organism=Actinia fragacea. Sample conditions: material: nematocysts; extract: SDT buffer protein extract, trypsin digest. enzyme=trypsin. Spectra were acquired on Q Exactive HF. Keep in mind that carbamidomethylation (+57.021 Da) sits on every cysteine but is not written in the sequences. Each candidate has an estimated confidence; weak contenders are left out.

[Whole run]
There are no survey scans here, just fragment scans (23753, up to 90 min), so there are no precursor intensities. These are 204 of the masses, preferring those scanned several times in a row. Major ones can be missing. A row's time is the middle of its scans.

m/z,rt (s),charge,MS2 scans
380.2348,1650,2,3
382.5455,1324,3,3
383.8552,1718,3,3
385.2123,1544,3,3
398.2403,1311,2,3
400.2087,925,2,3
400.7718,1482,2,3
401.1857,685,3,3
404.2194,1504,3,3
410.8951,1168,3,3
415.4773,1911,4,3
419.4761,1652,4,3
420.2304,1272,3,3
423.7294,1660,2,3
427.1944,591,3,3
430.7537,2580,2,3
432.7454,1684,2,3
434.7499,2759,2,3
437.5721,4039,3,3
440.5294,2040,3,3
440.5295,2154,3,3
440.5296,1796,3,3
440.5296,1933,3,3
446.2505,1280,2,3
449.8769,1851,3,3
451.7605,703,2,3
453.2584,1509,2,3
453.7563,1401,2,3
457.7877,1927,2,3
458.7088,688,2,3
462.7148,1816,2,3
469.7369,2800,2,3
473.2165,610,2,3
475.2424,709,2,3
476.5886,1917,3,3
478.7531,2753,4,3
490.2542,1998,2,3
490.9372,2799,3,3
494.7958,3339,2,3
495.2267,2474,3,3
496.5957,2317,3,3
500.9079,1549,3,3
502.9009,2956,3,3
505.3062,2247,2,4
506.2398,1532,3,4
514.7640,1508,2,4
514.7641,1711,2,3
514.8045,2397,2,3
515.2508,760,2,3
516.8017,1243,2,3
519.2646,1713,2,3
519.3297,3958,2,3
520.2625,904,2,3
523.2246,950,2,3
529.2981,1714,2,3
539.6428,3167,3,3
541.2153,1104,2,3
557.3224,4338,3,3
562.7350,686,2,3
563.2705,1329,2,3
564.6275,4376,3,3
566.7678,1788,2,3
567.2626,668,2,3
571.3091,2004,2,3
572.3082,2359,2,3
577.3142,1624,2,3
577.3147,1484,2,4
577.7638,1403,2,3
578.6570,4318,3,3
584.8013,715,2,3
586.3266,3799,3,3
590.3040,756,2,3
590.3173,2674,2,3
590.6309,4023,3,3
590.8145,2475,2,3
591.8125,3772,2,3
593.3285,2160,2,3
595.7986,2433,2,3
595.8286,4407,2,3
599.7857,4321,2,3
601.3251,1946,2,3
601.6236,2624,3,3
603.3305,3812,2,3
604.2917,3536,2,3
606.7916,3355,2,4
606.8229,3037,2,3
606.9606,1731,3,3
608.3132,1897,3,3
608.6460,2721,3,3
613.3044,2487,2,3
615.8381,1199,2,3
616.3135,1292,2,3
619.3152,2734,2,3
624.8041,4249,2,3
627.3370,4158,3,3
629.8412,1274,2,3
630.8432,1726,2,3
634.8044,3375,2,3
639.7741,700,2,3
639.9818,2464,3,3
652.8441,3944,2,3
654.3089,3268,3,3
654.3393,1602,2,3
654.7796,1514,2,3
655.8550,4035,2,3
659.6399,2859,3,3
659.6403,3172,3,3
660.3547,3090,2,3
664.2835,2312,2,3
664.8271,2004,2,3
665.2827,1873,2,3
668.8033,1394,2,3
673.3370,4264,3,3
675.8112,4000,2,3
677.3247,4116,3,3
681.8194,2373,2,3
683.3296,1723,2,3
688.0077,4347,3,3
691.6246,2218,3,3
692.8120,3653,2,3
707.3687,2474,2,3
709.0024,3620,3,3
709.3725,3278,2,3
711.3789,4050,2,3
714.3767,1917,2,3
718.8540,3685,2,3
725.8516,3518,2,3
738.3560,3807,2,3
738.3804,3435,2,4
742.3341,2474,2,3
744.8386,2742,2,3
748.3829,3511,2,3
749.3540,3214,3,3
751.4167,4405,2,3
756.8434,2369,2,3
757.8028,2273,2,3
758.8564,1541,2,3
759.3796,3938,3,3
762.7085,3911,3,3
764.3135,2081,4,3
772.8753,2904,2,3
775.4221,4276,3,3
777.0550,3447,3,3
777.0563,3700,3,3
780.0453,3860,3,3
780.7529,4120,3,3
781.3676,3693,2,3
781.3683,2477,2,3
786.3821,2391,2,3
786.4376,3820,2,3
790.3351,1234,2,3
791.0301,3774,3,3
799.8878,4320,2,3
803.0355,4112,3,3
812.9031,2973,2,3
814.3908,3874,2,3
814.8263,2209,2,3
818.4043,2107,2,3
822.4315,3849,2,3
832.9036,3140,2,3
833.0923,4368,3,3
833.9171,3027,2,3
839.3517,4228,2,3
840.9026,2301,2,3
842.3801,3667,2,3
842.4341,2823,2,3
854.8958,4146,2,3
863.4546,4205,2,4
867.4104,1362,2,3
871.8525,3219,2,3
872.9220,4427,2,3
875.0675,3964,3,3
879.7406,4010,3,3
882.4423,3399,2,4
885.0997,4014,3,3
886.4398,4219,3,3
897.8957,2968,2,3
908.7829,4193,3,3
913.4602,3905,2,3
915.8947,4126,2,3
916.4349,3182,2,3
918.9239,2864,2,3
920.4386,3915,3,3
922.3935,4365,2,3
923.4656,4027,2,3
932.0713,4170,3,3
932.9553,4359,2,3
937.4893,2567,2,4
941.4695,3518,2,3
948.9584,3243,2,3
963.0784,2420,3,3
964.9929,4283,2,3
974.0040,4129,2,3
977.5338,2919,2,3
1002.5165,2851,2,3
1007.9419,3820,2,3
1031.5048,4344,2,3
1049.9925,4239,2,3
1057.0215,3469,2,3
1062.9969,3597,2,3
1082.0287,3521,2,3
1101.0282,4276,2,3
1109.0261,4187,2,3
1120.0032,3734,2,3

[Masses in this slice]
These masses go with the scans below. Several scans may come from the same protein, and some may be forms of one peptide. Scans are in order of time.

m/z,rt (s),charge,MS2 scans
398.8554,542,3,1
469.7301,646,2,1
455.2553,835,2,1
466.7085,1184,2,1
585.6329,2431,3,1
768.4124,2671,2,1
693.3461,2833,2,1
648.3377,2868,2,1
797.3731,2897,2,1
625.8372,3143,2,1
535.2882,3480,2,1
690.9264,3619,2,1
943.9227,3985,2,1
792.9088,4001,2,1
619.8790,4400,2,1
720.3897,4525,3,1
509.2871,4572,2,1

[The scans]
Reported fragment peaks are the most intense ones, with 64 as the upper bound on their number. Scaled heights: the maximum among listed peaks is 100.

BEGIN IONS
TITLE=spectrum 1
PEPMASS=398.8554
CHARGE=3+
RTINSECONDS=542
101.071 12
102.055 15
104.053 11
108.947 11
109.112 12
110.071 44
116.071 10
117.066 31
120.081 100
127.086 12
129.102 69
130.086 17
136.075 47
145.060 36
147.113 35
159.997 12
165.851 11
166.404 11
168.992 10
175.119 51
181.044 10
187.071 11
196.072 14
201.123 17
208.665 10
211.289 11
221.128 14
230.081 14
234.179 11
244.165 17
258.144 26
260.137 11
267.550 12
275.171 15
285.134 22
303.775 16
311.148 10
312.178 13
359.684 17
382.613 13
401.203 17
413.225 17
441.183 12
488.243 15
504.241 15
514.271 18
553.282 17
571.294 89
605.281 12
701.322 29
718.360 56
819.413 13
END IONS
What each peak is:
- 175.119: y1
- 312.178: y2
- 413.225: y3
- 514.271: y4
- 571.294: y5
- 718.360: y6
- 359.684: y6^2
- 819.413: y7
- 145.060: b2
- 553.282: y5-H2O
- 401.203: y7-H2O^2
- 117.066: a2
- 110.071: immonium H
- 120.081: immonium F
Interpretation: GSSGSTFGTTHR [99%]

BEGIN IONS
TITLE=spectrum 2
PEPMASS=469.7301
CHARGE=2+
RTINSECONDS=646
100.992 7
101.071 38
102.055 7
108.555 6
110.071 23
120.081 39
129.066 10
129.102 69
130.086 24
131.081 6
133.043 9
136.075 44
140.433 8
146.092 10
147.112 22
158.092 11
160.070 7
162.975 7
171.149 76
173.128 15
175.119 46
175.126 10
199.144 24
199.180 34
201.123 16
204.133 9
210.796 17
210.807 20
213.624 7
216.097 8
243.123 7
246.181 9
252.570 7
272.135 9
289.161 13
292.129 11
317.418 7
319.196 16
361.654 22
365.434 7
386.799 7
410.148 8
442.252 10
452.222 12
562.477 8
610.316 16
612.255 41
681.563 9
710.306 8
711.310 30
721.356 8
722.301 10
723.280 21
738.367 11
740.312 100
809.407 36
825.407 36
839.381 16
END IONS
What each peak is:
- 175.119: y1
- 289.161: y2
- 452.222: y3
- 612.255: y4
- 740.312: y5
- 839.381: y6
- 199.144: b2
- 158.092: y1-NH3
- 272.135: y2-NH3
- 723.280: y5-NH3
- 171.149: a2
- 101.071: immonium Q
- 133.043: immonium C(cam)
- 136.075: immonium Y
Interpretation: VVQCYNR [99%]

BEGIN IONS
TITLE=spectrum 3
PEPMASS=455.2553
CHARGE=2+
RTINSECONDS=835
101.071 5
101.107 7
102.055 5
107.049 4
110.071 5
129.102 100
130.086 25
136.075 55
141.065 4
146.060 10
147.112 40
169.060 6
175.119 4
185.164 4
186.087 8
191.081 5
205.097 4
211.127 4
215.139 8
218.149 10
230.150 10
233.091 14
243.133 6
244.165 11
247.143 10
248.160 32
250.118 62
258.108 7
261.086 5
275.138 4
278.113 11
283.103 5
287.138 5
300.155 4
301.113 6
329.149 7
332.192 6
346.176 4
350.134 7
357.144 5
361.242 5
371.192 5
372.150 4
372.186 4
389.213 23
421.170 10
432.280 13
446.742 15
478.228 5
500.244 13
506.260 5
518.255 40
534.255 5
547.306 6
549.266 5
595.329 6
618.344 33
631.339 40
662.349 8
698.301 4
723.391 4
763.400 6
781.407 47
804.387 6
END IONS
What each peak is:
- 147.112: y1
- 248.160: y2
- 361.242: y3
- 432.280: y4
- 547.306: y5
- 618.344: y6
- 781.407: y7
- 478.228: b4
- 549.266: b5
- 275.138: b5^2
- 662.349: b6
- 763.400: b7
- 129.102: y1-H2O
- 130.086: y1-NH3
- 230.150: y2-H2O
- 346.176: b3-NH3
- 101.107: a1
- 446.742: p-NH3^2
- 258.108: internal ADA
- 300.155: internal DAL
- 350.134: internal YAD
- 371.192: internal ADAL
- 421.170: internal YADA
- 136.075: immonium Y
Interpretation: KYADALTK [99%]

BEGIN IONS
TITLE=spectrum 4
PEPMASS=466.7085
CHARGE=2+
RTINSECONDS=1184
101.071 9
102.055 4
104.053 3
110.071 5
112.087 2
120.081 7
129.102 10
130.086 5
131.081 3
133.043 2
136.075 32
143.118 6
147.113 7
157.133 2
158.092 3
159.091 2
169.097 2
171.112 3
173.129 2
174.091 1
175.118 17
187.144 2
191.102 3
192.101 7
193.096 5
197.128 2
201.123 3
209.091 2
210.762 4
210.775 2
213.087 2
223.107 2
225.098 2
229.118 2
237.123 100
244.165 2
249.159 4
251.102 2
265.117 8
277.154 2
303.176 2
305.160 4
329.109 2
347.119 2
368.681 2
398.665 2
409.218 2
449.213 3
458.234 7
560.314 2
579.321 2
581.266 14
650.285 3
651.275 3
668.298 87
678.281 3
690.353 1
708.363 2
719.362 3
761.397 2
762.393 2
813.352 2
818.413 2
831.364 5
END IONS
What each peak is:
- 175.118: y1
- 409.218: y3
- 581.266: y5
- 668.298: y6
- 831.364: y7
- 265.117: b2
- 158.092: y1-NH3
- 305.160: y2-NH3
- 449.213: y4-NH3
- 650.285: y6-H2O
- 651.275: y6-NH3
- 813.352: y7-H2O
- 237.123: a2
- 223.107: internal YS-CO
- 251.102: internal YS
- 347.119: internal SDGS
- 112.087: immonium R-NH3
- 120.081: immonium F
- 136.075: immonium Y
Interpretation: TYSDGSFR [99%]

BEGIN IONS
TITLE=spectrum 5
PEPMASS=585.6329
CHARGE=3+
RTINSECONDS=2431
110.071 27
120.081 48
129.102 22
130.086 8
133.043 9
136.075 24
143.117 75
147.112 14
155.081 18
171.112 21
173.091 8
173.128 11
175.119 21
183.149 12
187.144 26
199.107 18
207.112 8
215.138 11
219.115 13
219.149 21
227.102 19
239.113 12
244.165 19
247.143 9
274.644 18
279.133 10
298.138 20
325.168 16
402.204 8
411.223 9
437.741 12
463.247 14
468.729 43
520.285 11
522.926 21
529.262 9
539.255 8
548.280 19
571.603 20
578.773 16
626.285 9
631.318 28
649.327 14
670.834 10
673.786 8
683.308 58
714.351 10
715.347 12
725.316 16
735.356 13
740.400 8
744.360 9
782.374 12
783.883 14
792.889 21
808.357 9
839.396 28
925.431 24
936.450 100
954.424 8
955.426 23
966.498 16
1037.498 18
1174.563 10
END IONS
What each peak is:
- 175.119: y1
- 539.255: y4
- 626.285: y5
- 683.308: y6
- 782.374: y7
- 839.396: y8
- 936.450: y9
- 468.729: y9^2
- 1037.498: y10
- 1174.563: y11
- 744.360: y14^2
- 792.889: y15^2
- 171.112: b2
- 578.773: y11-H2O^2
- 670.834: y13-H2O^2
- 735.356: y14-H2O^2
- 783.883: y15-H2O^2
- 143.117: a2
- 155.081: internal PG
- 199.107: internal TP
- 227.102: internal PE
- 239.113: internal HT
- 298.138: internal PEA
- 411.223: internal LPEA
- 548.280: internal PEALH
- 649.327: internal PEALHT
- 110.071: immonium H
- 136.075: immonium Y
Interpretation: GLPEALHTPGVGSNYSR [99%]

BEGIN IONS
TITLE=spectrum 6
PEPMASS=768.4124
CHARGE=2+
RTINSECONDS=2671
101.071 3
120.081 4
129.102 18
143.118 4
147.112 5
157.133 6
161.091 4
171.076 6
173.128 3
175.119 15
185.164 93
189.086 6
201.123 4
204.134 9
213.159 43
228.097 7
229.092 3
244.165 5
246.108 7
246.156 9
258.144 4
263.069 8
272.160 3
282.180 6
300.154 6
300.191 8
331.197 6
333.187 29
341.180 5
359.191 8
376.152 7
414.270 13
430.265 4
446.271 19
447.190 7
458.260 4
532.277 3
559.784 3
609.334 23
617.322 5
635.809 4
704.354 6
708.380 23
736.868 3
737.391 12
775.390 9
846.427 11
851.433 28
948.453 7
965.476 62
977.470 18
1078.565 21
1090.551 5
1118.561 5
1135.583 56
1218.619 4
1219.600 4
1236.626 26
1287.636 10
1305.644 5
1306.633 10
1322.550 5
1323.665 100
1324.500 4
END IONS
What each peak is:
- 175.119: y1
- 246.156: y2
- 333.187: y3
- 446.271: y4
- 609.334: y5
- 737.391: y6
- 851.433: y7
- 965.476: y8
- 1078.565: y9
- 1135.583: y10
- 1236.626: y11
- 1323.665: y12
- 213.159: b2
- 300.191: b3
- 458.260: b5
- 1090.551: b10
- 948.453: y8-NH3
- 1118.561: y10-NH3
- 559.784: y10-NH3^2
- 1218.619: y11-H2O
- 1219.600: y11-NH3
- 1305.644: y12-H2O
- 1306.633: y12-NH3
- 282.180: b3-H2O
- 185.164: a2
- 430.265: a5
- 161.091: internal ST-CO
- 171.076: internal ST-H2O
- 173.128: internal IS-CO
- 189.086: internal ST
- 201.123: internal IS
- 228.097: internal STG-H2O
- 229.092: internal NN
- 246.108: internal STG
- 272.160: internal TGL
- 359.191: internal ISTG
- 101.071: immonium Q
Interpretation: VISTGLNNQYLSAR [99%]
Further peaks fit a co-eluting peptide: ALDM[Oxidation]IMAASGEQVGK, charge 2, m/z 768.87; its peaks: y1 147.112, y2 204.134, b3 300.154, b4 447.190, y6 617.322, y7 704.354, y8 775.390, y9 846.427, y10 977.470

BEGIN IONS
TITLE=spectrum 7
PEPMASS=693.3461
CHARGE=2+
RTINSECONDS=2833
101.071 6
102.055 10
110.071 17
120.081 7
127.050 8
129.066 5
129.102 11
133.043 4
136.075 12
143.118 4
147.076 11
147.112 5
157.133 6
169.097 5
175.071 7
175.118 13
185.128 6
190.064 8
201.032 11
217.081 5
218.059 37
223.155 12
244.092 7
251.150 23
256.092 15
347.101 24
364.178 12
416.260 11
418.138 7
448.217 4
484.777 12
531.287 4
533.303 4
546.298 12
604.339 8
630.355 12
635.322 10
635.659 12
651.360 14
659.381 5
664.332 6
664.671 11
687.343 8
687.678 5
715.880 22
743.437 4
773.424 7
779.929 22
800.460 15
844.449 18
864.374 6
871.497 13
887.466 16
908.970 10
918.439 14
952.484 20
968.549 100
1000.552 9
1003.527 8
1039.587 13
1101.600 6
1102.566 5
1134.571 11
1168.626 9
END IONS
What each peak is:
- 175.118: y1
- 416.260: y3
- 531.287: y4
- 630.355: y5
- 743.437: y6
- 800.460: y7
- 871.497: y8
- 968.549: y9
- 484.777: y9^2
- 1039.587: y10
- 1168.626: y11
- 218.059: b2
- 347.101: b3
- 418.138: b4
- 190.064: a2
- 101.071: immonium Q
- 102.055: immonium E
- 133.043: immonium C(cam)
Interpretation: GCEAPAGIVDQLR [99%]

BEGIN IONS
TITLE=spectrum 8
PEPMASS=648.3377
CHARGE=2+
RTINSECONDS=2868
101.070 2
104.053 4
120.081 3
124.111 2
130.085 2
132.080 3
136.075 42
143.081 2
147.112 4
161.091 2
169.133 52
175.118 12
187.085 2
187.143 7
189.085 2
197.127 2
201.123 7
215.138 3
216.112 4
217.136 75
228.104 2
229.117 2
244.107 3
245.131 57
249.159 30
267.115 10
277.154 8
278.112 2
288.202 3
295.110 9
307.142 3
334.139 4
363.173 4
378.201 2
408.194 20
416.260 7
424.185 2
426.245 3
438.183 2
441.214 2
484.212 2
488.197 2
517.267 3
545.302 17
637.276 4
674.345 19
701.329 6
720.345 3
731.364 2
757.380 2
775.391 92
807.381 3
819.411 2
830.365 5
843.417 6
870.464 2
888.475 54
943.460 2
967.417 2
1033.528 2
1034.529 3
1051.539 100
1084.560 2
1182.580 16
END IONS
What each peak is:
- 175.118: y1
- 288.202: y2
- 416.260: y3
- 545.302: y4
- 674.345: y5
- 775.391: y6
- 888.475: y7
- 1051.539: y8
- 1182.580: y9
- 245.131: b2
- 408.194: b3
- 757.380: y6-H2O
- 870.464: y7-H2O
- 1033.528: y8-H2O
- 517.267: y8-H2O^2
- 217.136: a2
- 187.143: internal IT-CO
- 197.127: internal IT-H2O
- 215.138: internal IT
- 249.159: internal YI-CO
- 267.115: internal MY-CO
- 277.154: internal YI
- 295.110: internal MY
- 378.201: internal YIT
- 488.197: internal TEEQ
- 101.070: immonium Q
- 104.053: immonium M
- 136.075: immonium Y
Interpretation: IMYITEEQIR [99%]

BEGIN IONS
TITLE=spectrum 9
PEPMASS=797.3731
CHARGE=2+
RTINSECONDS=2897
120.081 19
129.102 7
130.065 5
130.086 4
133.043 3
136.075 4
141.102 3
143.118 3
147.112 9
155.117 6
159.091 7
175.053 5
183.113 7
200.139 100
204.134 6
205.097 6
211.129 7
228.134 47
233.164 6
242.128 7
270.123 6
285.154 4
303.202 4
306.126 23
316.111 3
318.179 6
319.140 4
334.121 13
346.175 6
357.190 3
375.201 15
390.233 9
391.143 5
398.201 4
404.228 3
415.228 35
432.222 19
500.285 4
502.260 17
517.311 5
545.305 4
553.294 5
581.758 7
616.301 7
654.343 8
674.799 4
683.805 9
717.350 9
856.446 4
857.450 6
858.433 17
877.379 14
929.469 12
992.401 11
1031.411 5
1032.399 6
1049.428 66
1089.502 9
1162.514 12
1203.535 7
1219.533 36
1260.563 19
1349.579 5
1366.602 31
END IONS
What each peak is:
- 147.112: y1
- 204.134: y2
- 318.179: y3
- 415.228: y4
- 502.260: y5
- 616.301: y6
- 992.401: y9
- 1049.428: y10
- 1162.514: y11
- 581.758: y11^2
- 1219.533: y12
- 1366.602: y13
- 683.805: y13^2
- 228.134: b2
- 375.201: b3
- 432.222: b4
- 545.305: b5
- 717.350: b7
- 877.379: b8
- 129.102: y1-H2O
- 130.086: y1-NH3
- 398.201: y4-NH3
- 1031.411: y10-H2O
- 1032.399: y10-NH3
- 1349.579: y13-NH3
- 674.799: y13-H2O^2
- 357.190: b3-H2O
- 200.139: a2
- 404.228: a4
- 517.311: a5
- 205.097: internal FG
- 120.081: immonium F
- 133.043: immonium C(cam)
Interpretation: NIFGIGDCTNSPNGK [99%]

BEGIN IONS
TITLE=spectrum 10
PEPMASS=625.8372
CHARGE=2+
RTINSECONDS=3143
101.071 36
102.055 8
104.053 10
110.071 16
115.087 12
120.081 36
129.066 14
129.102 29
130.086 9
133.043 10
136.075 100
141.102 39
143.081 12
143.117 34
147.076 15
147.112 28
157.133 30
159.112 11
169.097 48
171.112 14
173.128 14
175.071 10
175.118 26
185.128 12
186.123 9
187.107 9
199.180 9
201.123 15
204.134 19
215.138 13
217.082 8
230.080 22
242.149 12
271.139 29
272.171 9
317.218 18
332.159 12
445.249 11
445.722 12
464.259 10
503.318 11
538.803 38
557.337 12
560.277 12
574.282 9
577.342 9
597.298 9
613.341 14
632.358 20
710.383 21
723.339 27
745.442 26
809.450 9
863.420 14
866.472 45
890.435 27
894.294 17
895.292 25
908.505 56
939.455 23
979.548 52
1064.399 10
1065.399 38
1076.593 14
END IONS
What each peak is:
- 147.112: y1
- 204.134: y2
- 317.218: y3
- 503.318: y5
- 632.358: y6
- 745.442: y7
- 908.505: y8
- 979.548: y9
- 1076.593: y10
- 538.803: y10^2
- 175.071: b2
- 129.102: y1-H2O
- 130.086: y1-NH3
- 186.123: y2-H2O
- 187.107: y2-NH3
- 147.076: a2
- 332.159: internal PAY
- 574.282: internal PAYIE
- 102.055: immonium E
- 136.075: immonium Y
Interpretation: SSPAYIESVLGK [99%]

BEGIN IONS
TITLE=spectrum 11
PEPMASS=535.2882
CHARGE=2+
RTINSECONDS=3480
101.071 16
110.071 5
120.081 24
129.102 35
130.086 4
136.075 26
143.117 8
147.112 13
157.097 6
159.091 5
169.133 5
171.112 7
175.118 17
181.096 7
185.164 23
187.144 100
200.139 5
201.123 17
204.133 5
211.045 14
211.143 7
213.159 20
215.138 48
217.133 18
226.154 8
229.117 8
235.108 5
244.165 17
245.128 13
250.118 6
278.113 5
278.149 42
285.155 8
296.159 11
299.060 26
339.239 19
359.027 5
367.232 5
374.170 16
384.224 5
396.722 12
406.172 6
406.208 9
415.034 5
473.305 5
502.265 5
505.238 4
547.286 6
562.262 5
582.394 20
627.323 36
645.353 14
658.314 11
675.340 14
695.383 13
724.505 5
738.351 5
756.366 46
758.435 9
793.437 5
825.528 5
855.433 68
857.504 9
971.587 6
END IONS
What each peak is:
- 175.118: y1
- 627.323: y5
- 756.366: y6
- 855.433: y7
- 215.138: b2
- 406.208: y3-NH3
- 738.351: y6-H2O
- 187.144: a2
- 120.081: immonium F
Interpretation: TLVEGFFTR [95%]
Further peaks fit a co-eluting peptide: VLVIGDLGVGK, charge 2, m/z 535.34; its peaks: y1 147.112, y2 204.133, b2 213.159, y5 473.305, y7 645.353, y8 758.435, y9 857.504

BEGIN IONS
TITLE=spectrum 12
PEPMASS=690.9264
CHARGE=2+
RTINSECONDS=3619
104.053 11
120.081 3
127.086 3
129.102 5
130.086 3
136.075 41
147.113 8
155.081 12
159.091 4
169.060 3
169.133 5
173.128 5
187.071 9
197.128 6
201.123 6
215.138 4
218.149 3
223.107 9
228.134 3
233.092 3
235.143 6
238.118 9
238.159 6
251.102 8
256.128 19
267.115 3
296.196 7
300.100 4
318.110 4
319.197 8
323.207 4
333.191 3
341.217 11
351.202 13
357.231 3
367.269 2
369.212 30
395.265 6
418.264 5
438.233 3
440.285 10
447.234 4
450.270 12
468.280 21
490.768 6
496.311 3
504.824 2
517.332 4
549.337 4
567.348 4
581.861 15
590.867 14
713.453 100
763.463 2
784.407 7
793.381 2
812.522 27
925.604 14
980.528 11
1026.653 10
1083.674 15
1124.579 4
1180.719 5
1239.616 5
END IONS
What each peak is:
- 147.113: y1
- 218.149: y2
- 319.197: y3
- 418.264: y4
- 517.332: y5
- 713.453: y7
- 357.231: y7^2
- 812.522: y8
- 925.604: y9
- 1026.653: y10
- 1083.674: y11
- 1180.719: y12
- 590.867: y12^2
- 201.123: b2
- 129.102: y1-H2O
- 130.086: y1-NH3
- 504.824: y10-H2O^2
- 581.861: y12-H2O^2
- 438.233: b5-H2O
- 173.128: a2
- 127.086: internal PG-CO
- 155.081: internal PG
- 169.133: internal VP-CO
- 197.128: internal VP
- 215.138: internal TL
- 238.118: internal PGT-H2O
- 256.128: internal PGT
- 296.196: internal VPV
- 369.212: internal PGTL
- 395.265: internal VPVV
- 468.280: internal PGTLV
- 496.311: internal PVVVT
- 567.348: internal PVVVTA
Interpretation: LSPGTLVPVVVTAK [99%]
Further peaks fit a co-eluting peptide: EGMYSYVDGSPVSHLNWK, charge 3, m/z 690.32; its peaks: b2 187.071, b3 318.110, y2 333.191, y3 447.234, y6 784.407, y8 980.528, y10 1124.579, y11 1239.616

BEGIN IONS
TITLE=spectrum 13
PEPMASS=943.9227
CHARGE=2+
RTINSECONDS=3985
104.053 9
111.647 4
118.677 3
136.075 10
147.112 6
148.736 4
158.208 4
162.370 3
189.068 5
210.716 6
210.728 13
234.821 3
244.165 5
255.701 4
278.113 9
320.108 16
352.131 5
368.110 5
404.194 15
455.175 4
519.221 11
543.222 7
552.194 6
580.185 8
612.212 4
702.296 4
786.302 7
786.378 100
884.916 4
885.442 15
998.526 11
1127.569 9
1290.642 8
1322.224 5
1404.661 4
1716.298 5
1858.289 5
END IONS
What each peak is:
- 147.112: y1
- 244.165: y2
- 404.194: y3
- 519.221: y4
- 786.378: y7
- 885.442: y8
- 998.526: y9
- 1127.569: y10
- 1290.642: y11
- 1404.661: y12
- 189.068: b2
- 320.108: b3
- 580.185: b5-NH3
- 278.113: internal YN
- 352.131: internal GMY
- 543.222: internal PGIDC
- 104.053: immonium M
- 136.075: immonium Y
Interpretation: MGMYNYELVPGIDCPK [90%]

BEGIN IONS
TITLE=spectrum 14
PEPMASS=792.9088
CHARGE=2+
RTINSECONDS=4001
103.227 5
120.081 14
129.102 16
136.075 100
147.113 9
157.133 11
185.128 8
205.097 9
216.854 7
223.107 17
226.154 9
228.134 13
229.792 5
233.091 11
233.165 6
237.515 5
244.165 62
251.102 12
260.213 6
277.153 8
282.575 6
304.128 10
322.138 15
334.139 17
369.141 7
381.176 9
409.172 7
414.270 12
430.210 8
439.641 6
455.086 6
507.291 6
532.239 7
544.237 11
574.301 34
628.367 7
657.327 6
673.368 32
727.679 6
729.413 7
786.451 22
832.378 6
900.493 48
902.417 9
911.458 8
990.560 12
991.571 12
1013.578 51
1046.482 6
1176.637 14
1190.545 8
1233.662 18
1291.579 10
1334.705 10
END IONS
What each peak is:
- 147.113: y1
- 244.165: y2
- 414.270: y4
- 574.301: y5
- 673.368: y6
- 786.451: y7
- 900.493: y8
- 1013.578: y9
- 507.291: y9^2
- 1176.637: y10
- 1233.662: y11
- 1334.705: y12
- 251.102: b2
- 409.172: b4
- 129.102: y1-H2O
- 226.154: y2-H2O
- 233.091: b2-H2O
- 334.139: b3-H2O
- 223.107: a2
- 381.176: a4
- 228.134: internal LN
- 277.153: internal YL
- 304.128: internal TGY-H2O
- 322.138: internal TGY
- 430.210: internal LVCG
- 136.075: immonium Y
Interpretation: YSTGYLNLVCGLPK [99%]

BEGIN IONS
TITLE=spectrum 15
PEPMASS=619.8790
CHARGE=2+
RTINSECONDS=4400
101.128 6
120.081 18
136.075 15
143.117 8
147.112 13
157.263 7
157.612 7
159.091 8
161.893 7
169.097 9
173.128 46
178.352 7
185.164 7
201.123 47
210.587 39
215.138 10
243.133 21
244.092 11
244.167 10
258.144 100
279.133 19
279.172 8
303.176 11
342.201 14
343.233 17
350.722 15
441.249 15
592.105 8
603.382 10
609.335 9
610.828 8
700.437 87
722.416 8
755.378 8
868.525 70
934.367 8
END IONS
What each peak is:
- 147.112: y1
- 603.382: y5
- 700.437: y6
- 350.722: y6^2
- 868.525: y8
- 201.123: b2
- 258.144: b3
- 173.128: a2
- 169.097: internal PA
- 441.249: internal PPFV
- 609.335: internal PAPPFV
- 120.081: immonium F
Interpretation: SLGLPAPPFVLK [90%]

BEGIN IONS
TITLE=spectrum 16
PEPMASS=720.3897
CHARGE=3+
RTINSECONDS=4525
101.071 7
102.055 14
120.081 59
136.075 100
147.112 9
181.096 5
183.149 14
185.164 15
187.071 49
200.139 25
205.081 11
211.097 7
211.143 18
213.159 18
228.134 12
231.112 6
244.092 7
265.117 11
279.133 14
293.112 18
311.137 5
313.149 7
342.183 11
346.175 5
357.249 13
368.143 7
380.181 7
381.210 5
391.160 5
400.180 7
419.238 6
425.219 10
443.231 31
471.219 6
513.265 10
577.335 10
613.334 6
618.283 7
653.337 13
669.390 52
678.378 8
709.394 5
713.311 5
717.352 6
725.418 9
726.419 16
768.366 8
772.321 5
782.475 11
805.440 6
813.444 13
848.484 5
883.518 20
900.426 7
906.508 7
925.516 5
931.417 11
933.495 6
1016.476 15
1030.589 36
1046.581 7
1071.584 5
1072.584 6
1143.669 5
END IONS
What each peak is:
- 147.112: y1
- 357.249: y3
- 669.390: y6
- 782.475: y7
- 883.518: y8
- 1030.589: y9
- 1143.669: y10
- 228.134: b2
- 471.219: b4
- 618.283: b5
- 717.352: b6
- 1016.476: b10
- 200.139: a2
- 313.149: internal PNT
- 391.160: internal QDF
- 101.071: immonium Q
- 120.081: immonium F
Interpretation: NIQDFVGGNAIFTLPNTPIK [99%]

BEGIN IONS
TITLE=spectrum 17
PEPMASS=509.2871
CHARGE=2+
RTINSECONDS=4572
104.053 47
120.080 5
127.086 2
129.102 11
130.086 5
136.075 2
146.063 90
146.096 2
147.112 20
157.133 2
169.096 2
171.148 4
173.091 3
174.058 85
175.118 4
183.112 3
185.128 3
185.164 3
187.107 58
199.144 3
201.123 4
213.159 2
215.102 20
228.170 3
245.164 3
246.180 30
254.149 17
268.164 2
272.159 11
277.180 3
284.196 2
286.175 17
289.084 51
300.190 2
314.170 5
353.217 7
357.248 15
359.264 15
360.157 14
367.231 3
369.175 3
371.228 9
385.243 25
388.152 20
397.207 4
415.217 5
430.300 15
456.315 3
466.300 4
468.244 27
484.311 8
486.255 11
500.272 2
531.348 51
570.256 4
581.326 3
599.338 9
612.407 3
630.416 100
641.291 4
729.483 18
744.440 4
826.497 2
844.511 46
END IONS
What each peak is:
- 147.112: y1
- 246.180: y2
- 359.264: y3
- 430.300: y4
- 531.348: y5
- 630.416: y6
- 729.483: y7
- 844.511: y8
- 174.058: b1
- 289.084: b2
- 388.152: b3
- 129.102: y1-H2O
- 130.086: y1-NH3
- 228.170: y2-H2O
- 612.407: y6-H2O
- 826.497: y8-H2O
- 570.256: b5-H2O
- 641.291: b6-H2O
- 146.063: a1
- 360.157: a3
- 157.133: internal AI-CO
- 171.148: internal VV-CO
- 173.091: internal TA
- 183.112: internal VT-H2O
- 185.128: internal AI
- 185.164: internal IV-CO
- 187.107: internal DV-CO
- 199.144: internal VV
- 201.123: internal VT
- 213.159: internal IV
- 215.102: internal DV
- 254.149: internal VTA-H2O
- 268.164: internal TAI-H2O
- 272.159: internal VTA
- 284.196: internal AIV
- 286.175: internal TAI
- 300.190: internal VVT
- 314.170: internal DVV
- 371.228: internal VVTA
- 385.243: internal VTAI
- 415.217: internal DVVT
- 104.053: immonium M
Interpretation: [Acetyl]-MDVVTAIVK [99%]

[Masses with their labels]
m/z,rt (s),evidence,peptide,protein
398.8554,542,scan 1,GSSGSTFGTTHR,Store-operated calcium entry-associated regulatory factor (A0A6P8IHF4)
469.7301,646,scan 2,VVQCYNR,Store-operated calcium entry-associated regulatory factor (A0A6P8IHF4)
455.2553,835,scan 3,KYADALTK,"Sulfide:quinone oxidoreductase, mitochondrial (A0A6P8IDV2)"
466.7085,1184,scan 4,TYSDGSFR,Uncharacterized protein LOC116301732 isoform X1 (A0A6P8IIQ9)
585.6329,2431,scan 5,GLPEALHTPGVGSNYSR,"Sulfide:quinone oxidoreductase, mitochondrial (A0A6P8IDV2)"
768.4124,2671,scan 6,VISTGLNNQYLSAR,von Willebrand factor A domain-containing protein 7-like (A0A6P8HB49)
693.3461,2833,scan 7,GCEAPAGIVDQLR,von Willebrand factor A domain-containing protein 7-like (A0A6P8HB49)
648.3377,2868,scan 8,IMYITEEQIR,"Sulfide:quinone oxidoreductase, mitochondrial (A0A6P8IDV2)"
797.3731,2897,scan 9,NIFGIGDCTNSPNGK,"Sulfide:quinone oxidoreductase, mitochondrial (A0A6P8IDV2)"
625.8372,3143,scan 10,SSPAYIESVLGK,Disco-interacting protein 2-like (A0A6P8HBB4)
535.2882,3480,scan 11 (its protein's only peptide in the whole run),TLVEGFFTR,ubiquitinyl hydrolase 1 (A0A6P8IRN9) (rests on one peptide)
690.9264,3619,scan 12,LSPGTLVPVVVTAK,von Willebrand factor A domain-containing protein 7-like (A0A6P8HB49)
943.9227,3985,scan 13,MGMYNYELVPGIDCPK,Amine oxidase (A0A6P8JAX2)
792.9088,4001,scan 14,YSTGYLNLVCGLPK,Uncharacterized protein LOC116301732 isoform X1 (A0A6P8IIQ9)
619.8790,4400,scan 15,SLGLPAPPFVLK,Uncharacterized protein LOC116301732 isoform X1 (A0A6P8IIQ9)
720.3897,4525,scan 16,NIQDFVGGNAIFTLPNTPIK,"Sulfide:quinone oxidoreductase, mitochondrial (A0A6P8IDV2)"
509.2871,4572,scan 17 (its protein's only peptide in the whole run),[Acetyl]-MDVVTAIVK,Peroxisomal membrane protein 11A-like (A0A6P8IBB4) (rests on one peptide)

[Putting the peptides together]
- Scans 1 and 2: 2 peptides of Store-operated calcium entry-associated regulatory factor (LOC116301305, A0A6P8IHF4, Actinia tenebrosa). These scans cover residues 75-81 and 342-353 of its 376 residues.
- Scans 3, 5, 8, 9 and 16: 5 peptides of Sulfide:quinone oxidoreductase, mitochondrial (LOC116300013, A0A6P8IDV2, Actinia tenebrosa). These scans cover residues 170-186, 195-214, 222-231, 255-262 and 348-362 of its 469 residues.
- Scans 4, 14 and 15: 3 peptides of Uncharacterized protein LOC116301732 isoform X1 (LOC116301732, A0A6P8IIQ9, Actinia tenebrosa). These scans cover residues 174-181, 502-513 and 563-576 of its 2030 residues.
- Scans 6, 7 and 12: 3 peptides of von Willebrand factor A domain-containing protein 7-like (LOC116290013, A0A6P8HB49, Actinia tenebrosa). These scans cover residues 63-76, 139-151 and 644-657 of its 679 residues.